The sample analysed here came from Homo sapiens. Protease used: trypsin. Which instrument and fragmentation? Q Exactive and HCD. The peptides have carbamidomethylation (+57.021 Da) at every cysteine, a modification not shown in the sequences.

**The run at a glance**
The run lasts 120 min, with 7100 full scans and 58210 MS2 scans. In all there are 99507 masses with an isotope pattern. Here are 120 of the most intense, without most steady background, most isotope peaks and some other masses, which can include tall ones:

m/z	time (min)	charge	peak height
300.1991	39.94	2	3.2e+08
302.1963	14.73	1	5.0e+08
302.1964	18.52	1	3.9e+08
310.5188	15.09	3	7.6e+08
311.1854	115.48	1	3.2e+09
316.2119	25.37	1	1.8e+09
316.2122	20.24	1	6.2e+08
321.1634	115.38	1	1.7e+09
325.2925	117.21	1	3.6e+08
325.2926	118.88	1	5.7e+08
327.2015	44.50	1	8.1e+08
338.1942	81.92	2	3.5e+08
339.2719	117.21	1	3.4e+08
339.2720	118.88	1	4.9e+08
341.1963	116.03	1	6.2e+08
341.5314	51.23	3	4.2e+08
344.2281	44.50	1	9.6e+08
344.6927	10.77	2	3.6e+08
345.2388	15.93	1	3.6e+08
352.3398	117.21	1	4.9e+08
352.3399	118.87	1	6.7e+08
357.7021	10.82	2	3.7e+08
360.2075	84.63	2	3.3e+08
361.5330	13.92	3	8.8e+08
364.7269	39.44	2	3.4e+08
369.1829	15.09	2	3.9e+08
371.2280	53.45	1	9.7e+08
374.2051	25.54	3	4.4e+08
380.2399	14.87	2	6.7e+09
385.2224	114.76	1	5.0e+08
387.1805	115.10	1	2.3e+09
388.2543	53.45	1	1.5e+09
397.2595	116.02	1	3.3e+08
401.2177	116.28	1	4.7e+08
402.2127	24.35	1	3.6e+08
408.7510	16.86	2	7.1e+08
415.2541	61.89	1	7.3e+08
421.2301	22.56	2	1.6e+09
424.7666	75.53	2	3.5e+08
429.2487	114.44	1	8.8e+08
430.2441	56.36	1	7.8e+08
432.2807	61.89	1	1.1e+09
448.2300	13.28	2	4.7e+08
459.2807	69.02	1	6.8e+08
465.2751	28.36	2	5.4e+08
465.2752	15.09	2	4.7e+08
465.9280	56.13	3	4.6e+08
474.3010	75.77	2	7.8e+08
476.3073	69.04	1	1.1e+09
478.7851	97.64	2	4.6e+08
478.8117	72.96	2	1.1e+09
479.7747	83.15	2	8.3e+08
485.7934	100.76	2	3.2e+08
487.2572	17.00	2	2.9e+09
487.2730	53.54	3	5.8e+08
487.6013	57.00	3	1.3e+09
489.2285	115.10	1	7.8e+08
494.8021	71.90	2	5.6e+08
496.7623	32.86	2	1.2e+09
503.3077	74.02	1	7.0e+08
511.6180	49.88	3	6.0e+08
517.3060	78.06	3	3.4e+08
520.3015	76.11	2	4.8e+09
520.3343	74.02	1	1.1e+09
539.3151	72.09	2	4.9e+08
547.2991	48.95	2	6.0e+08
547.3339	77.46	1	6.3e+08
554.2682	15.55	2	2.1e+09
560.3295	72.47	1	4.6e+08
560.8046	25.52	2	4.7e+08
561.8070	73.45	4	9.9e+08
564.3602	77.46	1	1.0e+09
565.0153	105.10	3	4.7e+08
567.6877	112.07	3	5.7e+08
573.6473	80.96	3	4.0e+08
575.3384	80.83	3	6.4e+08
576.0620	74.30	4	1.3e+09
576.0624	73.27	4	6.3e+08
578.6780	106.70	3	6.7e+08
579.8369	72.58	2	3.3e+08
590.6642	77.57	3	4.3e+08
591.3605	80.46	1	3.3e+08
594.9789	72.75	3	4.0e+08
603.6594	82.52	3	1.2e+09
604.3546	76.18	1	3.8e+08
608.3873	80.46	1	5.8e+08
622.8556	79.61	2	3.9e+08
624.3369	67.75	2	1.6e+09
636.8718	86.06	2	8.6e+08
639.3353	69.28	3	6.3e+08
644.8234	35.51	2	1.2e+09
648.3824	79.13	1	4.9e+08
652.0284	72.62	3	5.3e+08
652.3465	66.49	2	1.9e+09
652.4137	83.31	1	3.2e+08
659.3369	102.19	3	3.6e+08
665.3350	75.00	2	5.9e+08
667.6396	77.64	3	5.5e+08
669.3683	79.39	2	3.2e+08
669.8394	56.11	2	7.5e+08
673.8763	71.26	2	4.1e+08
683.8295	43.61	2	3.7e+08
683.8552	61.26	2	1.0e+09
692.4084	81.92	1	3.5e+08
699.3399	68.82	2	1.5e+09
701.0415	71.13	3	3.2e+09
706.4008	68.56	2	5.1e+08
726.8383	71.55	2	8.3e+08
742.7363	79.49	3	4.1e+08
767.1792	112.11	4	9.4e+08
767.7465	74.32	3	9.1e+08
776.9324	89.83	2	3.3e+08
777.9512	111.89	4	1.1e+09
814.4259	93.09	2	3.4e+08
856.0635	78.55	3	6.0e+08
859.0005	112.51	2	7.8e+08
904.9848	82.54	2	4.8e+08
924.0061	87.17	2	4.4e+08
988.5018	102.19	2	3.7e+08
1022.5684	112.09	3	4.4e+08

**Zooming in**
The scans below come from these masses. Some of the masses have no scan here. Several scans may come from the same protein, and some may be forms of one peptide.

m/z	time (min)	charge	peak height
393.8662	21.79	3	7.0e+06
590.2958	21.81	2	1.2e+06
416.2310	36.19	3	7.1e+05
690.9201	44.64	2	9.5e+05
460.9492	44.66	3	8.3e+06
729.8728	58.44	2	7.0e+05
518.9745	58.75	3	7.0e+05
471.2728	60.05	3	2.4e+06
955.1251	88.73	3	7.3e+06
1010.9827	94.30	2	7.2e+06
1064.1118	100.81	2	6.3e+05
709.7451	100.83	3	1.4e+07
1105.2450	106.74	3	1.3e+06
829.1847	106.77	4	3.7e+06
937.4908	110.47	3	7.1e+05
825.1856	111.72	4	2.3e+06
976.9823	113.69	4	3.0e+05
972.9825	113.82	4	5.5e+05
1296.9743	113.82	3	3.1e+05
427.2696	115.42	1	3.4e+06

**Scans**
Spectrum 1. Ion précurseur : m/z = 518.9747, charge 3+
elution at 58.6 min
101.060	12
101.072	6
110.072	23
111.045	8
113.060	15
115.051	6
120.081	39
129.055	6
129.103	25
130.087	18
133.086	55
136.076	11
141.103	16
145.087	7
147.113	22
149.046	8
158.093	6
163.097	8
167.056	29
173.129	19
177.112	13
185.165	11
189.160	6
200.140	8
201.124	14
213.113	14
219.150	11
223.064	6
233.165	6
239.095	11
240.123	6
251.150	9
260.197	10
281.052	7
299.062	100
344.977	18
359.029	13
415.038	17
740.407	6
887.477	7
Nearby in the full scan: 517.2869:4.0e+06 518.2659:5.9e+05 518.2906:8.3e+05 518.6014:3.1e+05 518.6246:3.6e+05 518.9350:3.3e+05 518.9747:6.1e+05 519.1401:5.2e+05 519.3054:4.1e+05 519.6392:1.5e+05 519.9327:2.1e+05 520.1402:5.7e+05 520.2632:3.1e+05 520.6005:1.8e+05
Interpreted peaks: 110.072 H immonium, 129.103 y1-H2O, 130.087 y1-NH3, 147.113 y1, 260.197 y2
Suggested sequence: K(gg)TAGLVM(ox)THLILK - 0.60
Source protein: Condensin complex subunit 1 (NCAPD2, Q15021), if the peptide is right

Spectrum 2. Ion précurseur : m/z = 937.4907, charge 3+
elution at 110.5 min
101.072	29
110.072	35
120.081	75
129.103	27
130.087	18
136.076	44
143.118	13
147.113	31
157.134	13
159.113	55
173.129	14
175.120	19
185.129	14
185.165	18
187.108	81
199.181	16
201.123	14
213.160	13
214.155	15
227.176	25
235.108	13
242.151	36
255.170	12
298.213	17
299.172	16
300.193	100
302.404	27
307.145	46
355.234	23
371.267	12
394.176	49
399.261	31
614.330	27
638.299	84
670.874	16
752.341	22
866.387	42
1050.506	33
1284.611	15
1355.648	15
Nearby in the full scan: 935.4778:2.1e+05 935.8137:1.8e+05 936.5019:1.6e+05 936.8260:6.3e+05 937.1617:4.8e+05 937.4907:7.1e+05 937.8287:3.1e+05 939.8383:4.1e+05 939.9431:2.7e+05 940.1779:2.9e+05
Interpreted peaks: 101.072 Q immonium, 120.081 F immonium, 129.103 y1-H2O, 130.087 y1-NH3, 147.113 y1, 157.134 internal AI-CO, 159.113 a2, 185.129 internal AI, 185.165 internal VL-CO, 187.108 b2, 199.181 internal LL-CO, 213.160 internal VL, 214.155 internal IQ-CO, 227.176 internal LL, 235.108 internal SF, 242.151 internal IQ, 298.213 internal LLA, 299.172 internal NAI, 300.193 b3, 307.145 y2, 355.234 internal IQL, 371.267 a4, 394.176 y3, 399.261 b4, 614.330 b10++, 638.299 y5, 670.874 b11++, 752.341 y6, 866.387 y7, 1050.506 y9, 1284.611 y11, 1355.648 y12
Suggested sequence: SVLVCK(gg)NAIQLLASFLANNPFSCK via the M+2 peak - 0.98
Source protein: Condensin complex subunit 1 (NCAPD2, Q15021)

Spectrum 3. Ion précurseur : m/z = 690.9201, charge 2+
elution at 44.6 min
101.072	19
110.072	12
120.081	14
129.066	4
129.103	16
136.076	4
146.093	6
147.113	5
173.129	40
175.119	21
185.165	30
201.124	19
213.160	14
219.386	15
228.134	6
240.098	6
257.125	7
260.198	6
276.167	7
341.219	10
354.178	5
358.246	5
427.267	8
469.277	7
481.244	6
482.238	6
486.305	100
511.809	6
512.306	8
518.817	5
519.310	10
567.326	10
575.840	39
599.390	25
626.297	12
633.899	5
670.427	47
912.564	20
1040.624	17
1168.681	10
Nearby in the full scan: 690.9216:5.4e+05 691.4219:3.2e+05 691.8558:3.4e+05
Interpreted peaks: 101.072 Q immonium, 175.119 y1, 185.165 a2, 213.160 b2, 228.134 internal VQ, 257.125 internal QQ, 276.167 y2, 341.219 b3, 427.267 internal K(gg)AL, 469.277 b4, 486.305 y4, 511.809 y8-H2O++, 512.306 y8-NH3++, 575.840 y9-H2O++, 599.390 y5, 670.427 y6, 912.564 y7, 1040.624 y8, 1168.681 y9
Suggested sequence: IVQQK(gg)ALPLTR - 0.99
Source protein: Condensin complex subunit 1 (NCAPD2, Q15021)

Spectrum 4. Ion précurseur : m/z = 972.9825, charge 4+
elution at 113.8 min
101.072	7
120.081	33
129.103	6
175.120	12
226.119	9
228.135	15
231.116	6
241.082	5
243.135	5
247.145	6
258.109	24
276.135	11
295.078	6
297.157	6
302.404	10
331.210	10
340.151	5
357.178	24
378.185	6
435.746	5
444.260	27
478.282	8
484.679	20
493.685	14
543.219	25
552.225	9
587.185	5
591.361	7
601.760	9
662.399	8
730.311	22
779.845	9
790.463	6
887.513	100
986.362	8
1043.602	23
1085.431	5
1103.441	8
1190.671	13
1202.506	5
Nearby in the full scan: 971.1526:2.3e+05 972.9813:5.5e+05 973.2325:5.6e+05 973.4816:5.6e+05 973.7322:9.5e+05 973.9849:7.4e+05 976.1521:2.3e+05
Interpreted peaks: 101.072 Q immonium, 120.081 F immonium, 175.120 y1, 226.119 internal PQ, 228.135 internal VQ, 231.116 internal VM, 243.135 internal IE, 247.145 internal FV, 258.109 internal QE, 276.135 internal FQ, 295.078 b2, 297.157 internal PQA, 331.210 y3, 357.178 internal VQE, 378.185 internal FVM, 435.746 y8-NH3++, 444.260 y8++, 478.282 y4, 587.185 b4, 591.361 y5, 662.399 y6, 790.463 y7, 887.513 y8, 986.362 b8-H2O, 1043.602 y10, 1085.431 b9-H2O, 1103.441 b9, 1190.671 y11, 1202.506 b10
Suggested sequence: M(ox)M(ox)YENTTTVVQEVIEFFVMVFQFGVPQALFGVR - 0.90
Source protein: Condensin complex subunit 1 (NCAPD2, Q15021)

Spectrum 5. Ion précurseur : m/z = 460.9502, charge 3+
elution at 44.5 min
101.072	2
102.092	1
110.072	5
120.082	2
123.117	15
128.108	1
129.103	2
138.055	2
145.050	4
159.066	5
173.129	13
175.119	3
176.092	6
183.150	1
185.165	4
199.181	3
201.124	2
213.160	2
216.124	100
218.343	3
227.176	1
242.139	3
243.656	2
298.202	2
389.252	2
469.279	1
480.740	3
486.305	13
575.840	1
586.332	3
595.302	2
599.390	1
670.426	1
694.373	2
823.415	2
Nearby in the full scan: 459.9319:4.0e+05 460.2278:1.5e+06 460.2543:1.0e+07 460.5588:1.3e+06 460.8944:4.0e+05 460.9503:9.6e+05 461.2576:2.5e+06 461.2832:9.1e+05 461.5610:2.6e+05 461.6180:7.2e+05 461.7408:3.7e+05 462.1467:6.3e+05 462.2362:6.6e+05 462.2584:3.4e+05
The same neutral mass as scan 3, in a different charge state and at about the same time. The peaks in common include scan 3's b2, b4, y1, y4, y5 and y6.
Interpreted peaks: 101.072 Q immonium, 175.119 y1, 185.165 a2, 213.160 b2, 243.656 y4++, 389.252 y3, 469.279 b4, 486.305 y4, 575.840 y9-H2O++, 599.390 y5, 670.426 y6
Suggested sequence: IVQQK(gg)ALPLTR - 0.90
Source protein: Condensin complex subunit 1 (NCAPD2, Q15021)

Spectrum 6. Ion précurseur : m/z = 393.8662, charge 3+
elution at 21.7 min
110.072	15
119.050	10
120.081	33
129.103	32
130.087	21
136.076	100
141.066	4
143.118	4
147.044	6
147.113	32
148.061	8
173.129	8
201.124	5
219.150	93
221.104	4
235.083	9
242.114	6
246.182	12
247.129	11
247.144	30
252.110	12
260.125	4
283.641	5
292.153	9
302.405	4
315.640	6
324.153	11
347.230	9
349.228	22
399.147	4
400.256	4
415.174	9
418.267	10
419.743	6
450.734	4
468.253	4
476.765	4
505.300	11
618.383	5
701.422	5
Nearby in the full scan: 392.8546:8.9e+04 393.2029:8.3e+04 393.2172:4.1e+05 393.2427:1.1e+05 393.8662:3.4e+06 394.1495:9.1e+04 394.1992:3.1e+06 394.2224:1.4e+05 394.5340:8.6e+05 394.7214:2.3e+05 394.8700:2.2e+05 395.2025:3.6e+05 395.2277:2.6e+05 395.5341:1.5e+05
Interpreted peaks: 110.072 H immonium, 129.103 y1-H2O, 130.087 y1-NH3, 136.076 Y immonium, 147.113 y1, 201.124 y4-NH3++, 242.114 internal SAT-H2O, 246.182 y2, 260.125 internal SAT, 347.230 y3, 399.147 internal NHM(ox), 400.256 y4-H2O, 415.174 b3, 418.267 y4, 505.300 y5, 618.383 y6, 701.422 y7-CH4SO
Suggested sequence: YNHM(ox)LSATVK - 0.99
Source protein: Condensin complex subunit 1 (NCAPD2, Q15021)

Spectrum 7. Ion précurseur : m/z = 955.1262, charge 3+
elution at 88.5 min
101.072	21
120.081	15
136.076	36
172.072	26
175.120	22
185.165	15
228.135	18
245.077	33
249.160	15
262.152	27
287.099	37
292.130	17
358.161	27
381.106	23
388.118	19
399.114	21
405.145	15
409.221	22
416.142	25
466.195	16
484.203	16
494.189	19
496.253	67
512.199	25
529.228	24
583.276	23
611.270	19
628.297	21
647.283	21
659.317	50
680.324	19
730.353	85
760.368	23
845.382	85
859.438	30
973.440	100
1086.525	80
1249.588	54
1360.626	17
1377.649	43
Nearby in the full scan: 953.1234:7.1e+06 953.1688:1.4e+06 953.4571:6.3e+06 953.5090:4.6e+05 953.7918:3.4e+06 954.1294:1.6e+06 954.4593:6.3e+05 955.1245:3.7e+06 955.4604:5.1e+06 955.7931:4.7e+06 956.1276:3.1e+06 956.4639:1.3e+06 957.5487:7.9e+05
Interpreted peaks: 101.072 Q immonium, 120.081 F immonium, 136.076 Y immonium, 172.072 b2, 175.120 y1, 228.135 internal VQ, 245.077 internal DE, 262.152 y2, 287.099 b3, 292.130 internal QY, 358.161 internal DEL, 399.114 b4-NH3, 405.145 internal QEM(ox), 409.221 y3, 416.142 b4, 496.253 y4, 512.199 b5-NH3, 529.228 b5, 611.270 b6-NH3, 628.297 b6, 647.283 internal K(gg)QEM(ox), 659.317 y5, 680.324 y11-H2O++, 730.353 y6, 845.382 y7, 973.440 y8, 1086.525 y9, 1249.588 y10, 1360.626 y11-NH3, 1377.649 y11
Suggested sequence: GNDELVK(gg)QEM(ox)LVQYLQDAYSFSR - 0.99
Source protein: Condensin complex subunit 1 (NCAPD2, Q15021)

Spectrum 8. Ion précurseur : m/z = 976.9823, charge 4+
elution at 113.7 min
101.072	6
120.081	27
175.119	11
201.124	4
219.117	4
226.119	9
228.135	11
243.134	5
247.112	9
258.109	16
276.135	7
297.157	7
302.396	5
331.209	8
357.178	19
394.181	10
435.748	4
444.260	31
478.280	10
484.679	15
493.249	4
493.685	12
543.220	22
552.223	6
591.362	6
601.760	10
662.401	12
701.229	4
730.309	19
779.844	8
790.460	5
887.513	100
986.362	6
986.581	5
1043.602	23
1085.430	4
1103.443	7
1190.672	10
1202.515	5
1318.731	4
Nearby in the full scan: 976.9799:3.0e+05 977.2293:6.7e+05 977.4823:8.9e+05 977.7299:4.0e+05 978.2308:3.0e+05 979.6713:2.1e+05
Interpreted peaks: 101.072 Q immonium, 120.081 F immonium, 175.119 y1, 201.124 internal TV, 219.117 internal VM(ox)-CO, 226.119 internal PQ, 228.135 internal VQ, 243.134 internal IE, 247.112 internal VM(ox), 258.109 internal QE, 276.135 internal FQ, 297.157 internal PQA, 331.209 y3, 357.178 internal VQE, 394.181 internal FVM(ox), 435.748 y8-NH3++, 444.260 y8++, 478.280 y4, 493.249 internal FVM(ox)V, 591.362 y5, 662.401 y6, 701.229 b5, 790.460 y7, 887.513 y8, 986.362 b8-H2O, 986.581 y9, 1043.602 y10, 1085.430 b9-H2O, 1103.443 b9, 1190.672 y11, 1202.515 b10, 1318.731 y12
Suggested sequence: M(diox)MYENTTTVVQEVIEFFVM(ox)VFQFGVPQALFGVR - 0.20; or MM(diox)YENTTTVVQEVIEFFVM(ox)VFQFGVPQALFGVR - 0.15
Same sequence; the site is what is uncertain.
Source protein: Condensin complex subunit 1 (NCAPD2, Q15021), if the peptide is right

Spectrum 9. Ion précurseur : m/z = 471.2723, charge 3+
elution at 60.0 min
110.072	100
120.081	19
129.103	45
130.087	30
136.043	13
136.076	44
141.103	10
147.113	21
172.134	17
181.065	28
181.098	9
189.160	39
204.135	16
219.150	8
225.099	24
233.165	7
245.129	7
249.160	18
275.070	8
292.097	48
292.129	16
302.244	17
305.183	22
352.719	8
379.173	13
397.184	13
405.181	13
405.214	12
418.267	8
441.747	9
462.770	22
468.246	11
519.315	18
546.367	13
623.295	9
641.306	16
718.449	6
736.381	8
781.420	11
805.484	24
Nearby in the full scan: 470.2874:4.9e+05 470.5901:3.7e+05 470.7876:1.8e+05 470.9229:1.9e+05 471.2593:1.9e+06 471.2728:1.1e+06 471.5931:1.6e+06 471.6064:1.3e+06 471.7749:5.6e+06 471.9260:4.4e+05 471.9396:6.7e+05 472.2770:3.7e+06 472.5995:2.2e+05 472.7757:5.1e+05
Interpreted peaks: 129.103 y1-H2O, 130.087 y1-NH3, 136.076 Y immonium, 147.113 y1, 249.160 a2, 405.214 b3, 468.246 y4, 781.420 y6
Suggested sequence: IYQLLAK(gg)ASYK - 0.90
Source protein: Condensin complex subunit 1 (NCAPD2, Q15021)

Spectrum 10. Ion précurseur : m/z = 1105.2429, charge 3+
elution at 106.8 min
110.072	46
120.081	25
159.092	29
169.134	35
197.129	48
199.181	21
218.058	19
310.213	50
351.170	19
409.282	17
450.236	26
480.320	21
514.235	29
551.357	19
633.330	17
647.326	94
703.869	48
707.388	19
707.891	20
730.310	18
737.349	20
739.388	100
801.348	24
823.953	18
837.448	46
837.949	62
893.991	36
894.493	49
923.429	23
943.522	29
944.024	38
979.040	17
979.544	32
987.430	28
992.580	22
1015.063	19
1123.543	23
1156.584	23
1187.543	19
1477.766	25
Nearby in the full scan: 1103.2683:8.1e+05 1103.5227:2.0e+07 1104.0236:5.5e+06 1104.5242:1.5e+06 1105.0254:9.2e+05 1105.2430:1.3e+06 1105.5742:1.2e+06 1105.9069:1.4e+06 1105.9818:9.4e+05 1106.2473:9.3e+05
Interpreted peaks: 110.072 H immonium, 120.081 F immonium, 159.092 W immonium, 169.134 internal PV-CO, 197.129 internal PV, 199.181 a2, 310.213 internal PVL, 351.170 y3, 409.282 internal PVLV, 450.236 y4-CH4SO, 480.320 internal PVLVA, 514.235 y4, 551.357 b5-CH4SO, 647.326 b10++, 703.869 b11++, 730.310 y6, 737.349 y7-CH4SO, 739.388 b12++, 801.348 y7, 837.448 b14++, 837.949 b14++ iso1, 893.991 b15++, 894.493 b15++ iso1, 923.429 y8-CH4SO, 943.522 b16++, 944.024 b16++ iso1, 979.040 b17++, 979.544 b17++ iso1, 987.430 y8, 1123.543 y10-CH4SO, 1156.584 b9, 1187.543 y10, 1477.766 b12
Suggested sequence: IIQM(ox)LQHFEHLAPVLVAAVSLWATDYGM(ox)K - 0.99
Source protein: Condensin complex subunit 1 (NCAPD2, Q15021)

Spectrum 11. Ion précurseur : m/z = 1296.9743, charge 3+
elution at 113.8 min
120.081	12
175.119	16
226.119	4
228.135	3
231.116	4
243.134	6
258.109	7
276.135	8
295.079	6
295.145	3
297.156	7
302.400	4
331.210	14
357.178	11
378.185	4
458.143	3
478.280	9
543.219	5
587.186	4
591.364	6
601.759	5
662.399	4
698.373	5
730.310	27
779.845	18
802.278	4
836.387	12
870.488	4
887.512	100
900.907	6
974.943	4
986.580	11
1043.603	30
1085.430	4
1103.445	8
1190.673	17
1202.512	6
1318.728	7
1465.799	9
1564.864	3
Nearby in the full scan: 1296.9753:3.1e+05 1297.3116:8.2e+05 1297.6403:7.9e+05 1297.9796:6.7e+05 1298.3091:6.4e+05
Same neutral mass as scan 4, at another charge and at about the same time. The peaks in common include scan 4's y1, y3, y4, y5, y6, y8, y10 and y11.
Interpreted peaks: 120.081 F immonium, 175.119 y1, 226.119 internal PQ, 228.135 internal VQ, 231.116 internal VM, 243.134 internal IE, 258.109 internal QE, 276.135 internal FQ, 295.079 b2, 295.145 internal FF, 297.156 internal PQA, 331.210 y3, 357.178 internal VQE, 378.185 internal FVM, 458.143 b3, 478.280 y4, 587.186 b4, 591.364 y5, 662.399 y6, 802.278 b6, 870.488 y8-NH3, 887.512 y8, 986.580 y9, 1043.603 y10, 1085.430 b9-H2O, 1103.445 b9, 1190.673 y11, 1202.512 b10, 1318.728 y12, 1465.799 y13, 1564.864 y14
Suggested sequence: M(ox)M(ox)YENTTTVVQEVIEFFVMVFQFGVPQALFGVR - 0.99
Source protein: Condensin complex subunit 1 (NCAPD2, Q15021)

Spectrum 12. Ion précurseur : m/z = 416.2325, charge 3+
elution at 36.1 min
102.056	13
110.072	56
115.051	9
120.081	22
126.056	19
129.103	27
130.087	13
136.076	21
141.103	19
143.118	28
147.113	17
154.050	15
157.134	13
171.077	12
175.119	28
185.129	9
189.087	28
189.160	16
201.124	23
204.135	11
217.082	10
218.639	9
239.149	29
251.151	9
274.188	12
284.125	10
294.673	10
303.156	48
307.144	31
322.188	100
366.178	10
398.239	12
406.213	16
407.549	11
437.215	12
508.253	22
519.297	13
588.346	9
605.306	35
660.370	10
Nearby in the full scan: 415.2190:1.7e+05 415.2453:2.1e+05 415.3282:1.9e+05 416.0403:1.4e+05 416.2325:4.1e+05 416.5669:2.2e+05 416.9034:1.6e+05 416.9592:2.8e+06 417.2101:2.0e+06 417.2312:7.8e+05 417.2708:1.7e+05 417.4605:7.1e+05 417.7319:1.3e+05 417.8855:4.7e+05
Interpreted peaks: 129.103 y1-H2O, 130.087 y1-NH3, 147.113 y1, 157.134 a2, 185.129 b2, 307.144 y2, 406.213 y3, 519.297 y4
Suggested sequence: LADK(gg)SVLVCK - 0.90
Source protein: Condensin complex subunit 1 (NCAPD2, Q15021)

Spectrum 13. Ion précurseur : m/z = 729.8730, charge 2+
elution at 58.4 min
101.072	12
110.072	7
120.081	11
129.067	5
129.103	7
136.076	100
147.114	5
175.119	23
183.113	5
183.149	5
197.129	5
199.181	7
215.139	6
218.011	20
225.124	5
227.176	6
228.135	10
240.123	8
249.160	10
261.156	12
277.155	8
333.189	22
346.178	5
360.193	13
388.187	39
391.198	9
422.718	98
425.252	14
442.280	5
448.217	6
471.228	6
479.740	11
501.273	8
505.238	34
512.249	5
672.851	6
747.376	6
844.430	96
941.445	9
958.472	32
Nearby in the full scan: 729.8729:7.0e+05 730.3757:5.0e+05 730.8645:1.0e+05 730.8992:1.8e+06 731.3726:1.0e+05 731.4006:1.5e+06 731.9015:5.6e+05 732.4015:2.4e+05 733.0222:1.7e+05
Interpreted peaks: 101.072 Q immonium, 136.076 Y immonium, 175.119 y1, 197.129 a2, 225.124 b2, 228.135 internal LN, 249.160 internal LY-CO, 277.155 internal LY, 333.189 y3, 360.193 a3, 388.187 b3, 391.198 internal YLN, 422.718 y7++, 448.217 y4, 471.228 y8-NH3++, 479.740 y8++, 501.273 b4, 505.238 y5, 512.249 internal PK(gg)GD, 747.376 y6, 844.430 y7, 941.445 y8-NH3, 958.472 y8
Suggested sequence: (pyro)-QLYLNPK(gg)GDSAR - 0.99
Source protein: Condensin complex subunit 1 (NCAPD2, Q15021)

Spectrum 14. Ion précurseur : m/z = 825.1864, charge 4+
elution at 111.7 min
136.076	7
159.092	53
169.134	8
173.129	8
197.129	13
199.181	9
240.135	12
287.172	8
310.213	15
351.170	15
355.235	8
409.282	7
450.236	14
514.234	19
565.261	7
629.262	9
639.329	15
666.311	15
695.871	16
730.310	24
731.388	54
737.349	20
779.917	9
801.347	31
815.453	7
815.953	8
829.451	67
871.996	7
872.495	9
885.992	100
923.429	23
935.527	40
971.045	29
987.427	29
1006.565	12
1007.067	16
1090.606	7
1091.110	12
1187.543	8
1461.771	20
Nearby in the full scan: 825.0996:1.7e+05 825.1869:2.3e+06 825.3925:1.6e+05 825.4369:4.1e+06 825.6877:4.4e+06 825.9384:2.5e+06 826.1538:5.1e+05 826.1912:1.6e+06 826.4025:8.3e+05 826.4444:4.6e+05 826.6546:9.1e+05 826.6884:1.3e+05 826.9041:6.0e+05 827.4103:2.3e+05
Relative to scan 10, the neutral mass is about 15.99 Da lighter. Recurring here: that scan's y3, y4, y6, y7, y8 and y10. Shifted by that mass, divided by the ion's charge: that scan's b10++ to 639.329, b11++ to 695.871, b12 to 1461.771, b12++ to 731.388, b14++ to 829.451.
Interpreted peaks: 136.076 Y immonium, 159.092 W immonium, 169.134 internal PV-CO, 197.129 internal PV, 199.181 a2, 287.172 y3-CH4SO, 310.213 internal PVL, 351.170 y3, 355.235 b3, 409.282 internal PVLV, 450.236 y4-CH4SO, 514.234 y4, 565.261 y5-CH4SO, 629.262 y5, 639.329 b10++, 666.311 y6-CH4SO, 695.871 b11++, 730.310 y6, 731.388 b12++, 737.349 y7-CH4SO, 779.917 b13++, 801.347 y7, 829.451 b14++, 885.992 b15++, 923.429 y8-CH4SO, 935.527 b16++, 971.045 b17++, 987.427 y8, 1006.565 b18++, 1007.067 b18++ iso1, 1090.606 b20-H2O++, 1091.110 b20-NH3++, 1187.543 y10, 1461.771 b12
Suggested sequence: IIQMLQHFEHLAPVLVAAVSLWATDYGM(ox)K - 0.99
Source protein: Condensin complex subunit 1 (NCAPD2, Q15021)

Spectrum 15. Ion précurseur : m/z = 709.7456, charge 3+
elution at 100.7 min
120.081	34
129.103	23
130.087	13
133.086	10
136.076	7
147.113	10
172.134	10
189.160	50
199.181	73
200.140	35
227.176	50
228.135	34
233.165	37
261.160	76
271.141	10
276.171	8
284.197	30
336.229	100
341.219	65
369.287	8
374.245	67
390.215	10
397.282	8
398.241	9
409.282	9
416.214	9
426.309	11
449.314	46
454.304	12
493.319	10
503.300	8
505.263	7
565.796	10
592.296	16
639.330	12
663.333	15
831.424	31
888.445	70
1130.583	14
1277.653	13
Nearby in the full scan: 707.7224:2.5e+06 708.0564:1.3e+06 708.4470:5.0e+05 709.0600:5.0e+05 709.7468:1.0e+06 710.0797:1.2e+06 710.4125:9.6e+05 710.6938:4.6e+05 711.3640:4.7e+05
Interpreted peaks: 120.081 F immonium, 129.103 y1-H2O, 130.087 y1-NH3, 147.113 y1, 199.181 a2, 200.140 internal LN-CO, 227.176 b2, 228.135 internal LN, 233.165 internal IF-CO, 261.160 internal IF, 284.197 internal ILG, 341.219 b3, 374.245 internal LIF, 390.215 internal FK(gg), 397.282 internal ILGL, 398.241 internal NILG, 416.214 y8++, 426.309 a4, 454.304 b4, 503.300 internal IFK(gg), 505.263 y4, 565.796 y10++, 592.296 y5, 639.330 y11++, 663.333 y6, 831.424 y8, 888.445 y9, 1130.583 y10, 1277.653 y11
Suggested sequence: LLNILGLIFK(gg)GPAASTQEK - 0.99
Source protein: Condensin complex subunit 1 (NCAPD2, Q15021)

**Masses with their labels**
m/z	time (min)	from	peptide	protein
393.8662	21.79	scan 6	YNHM(ox)LSATVK	NCAPD2
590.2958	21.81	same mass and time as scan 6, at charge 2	YNHM(ox)LSATVK	NCAPD2
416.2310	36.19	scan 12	LADK(gg)SVLVCK	NCAPD2
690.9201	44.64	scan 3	IVQQK(gg)ALPLTR	NCAPD2
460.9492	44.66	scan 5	IVQQK(gg)ALPLTR	NCAPD2
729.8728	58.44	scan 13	(pyro)-QLYLNPK(gg)GDSAR	NCAPD2
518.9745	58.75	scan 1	K(gg)TAGLVM(ox)THLILK (uncertain)	NCAPD2, if the peptide is right
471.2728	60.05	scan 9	IYQLLAK(gg)ASYK	NCAPD2
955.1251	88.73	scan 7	GNDELVK(gg)QEM(ox)LVQYLQDAYSFSR	NCAPD2
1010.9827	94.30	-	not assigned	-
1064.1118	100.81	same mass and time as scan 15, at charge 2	LLNILGLIFK(gg)GPAASTQEK	NCAPD2
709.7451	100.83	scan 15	LLNILGLIFK(gg)GPAASTQEK	NCAPD2
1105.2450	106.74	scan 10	IIQM(ox)LQHFEHLAPVLVAAVSLWATDYGM(ox)K	NCAPD2
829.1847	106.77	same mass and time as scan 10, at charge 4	IIQM(ox)LQHFEHLAPVLVAAVSLWATDYGM(ox)K	NCAPD2
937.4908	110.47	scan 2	SVLVCK(gg)NAIQLLASFLANNPFSCK via the M+2 peak	NCAPD2
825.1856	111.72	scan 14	IIQMLQHFEHLAPVLVAAVSLWATDYGM(ox)K	NCAPD2
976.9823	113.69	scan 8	M(diox)MYENTTTVVQEVIEFFVM(ox)VFQFGVPQALFGVR (only a guess)	NCAPD2, if the peptide is right
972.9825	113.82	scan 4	M(ox)M(ox)YENTTTVVQEVIEFFVMVFQFGVPQALFGVR	NCAPD2
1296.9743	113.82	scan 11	M(ox)M(ox)YENTTTVVQEVIEFFVMVFQFGVPQALFGVR	NCAPD2
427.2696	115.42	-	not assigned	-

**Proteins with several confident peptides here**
- Scans 2, 3, 4, 5, 6, 7, 9, 10, 11, 12, 13, 14 and 15: 10 peptides of Condensin complex subunit 1 (NCAPD2, Q15021). These scans cover residues 234-272, 391-401, 413-440, 520-530, 562-580, 610-632, 644-676 and 699-710 of its 1401 residues. Scans 1 and 8 may belong here too.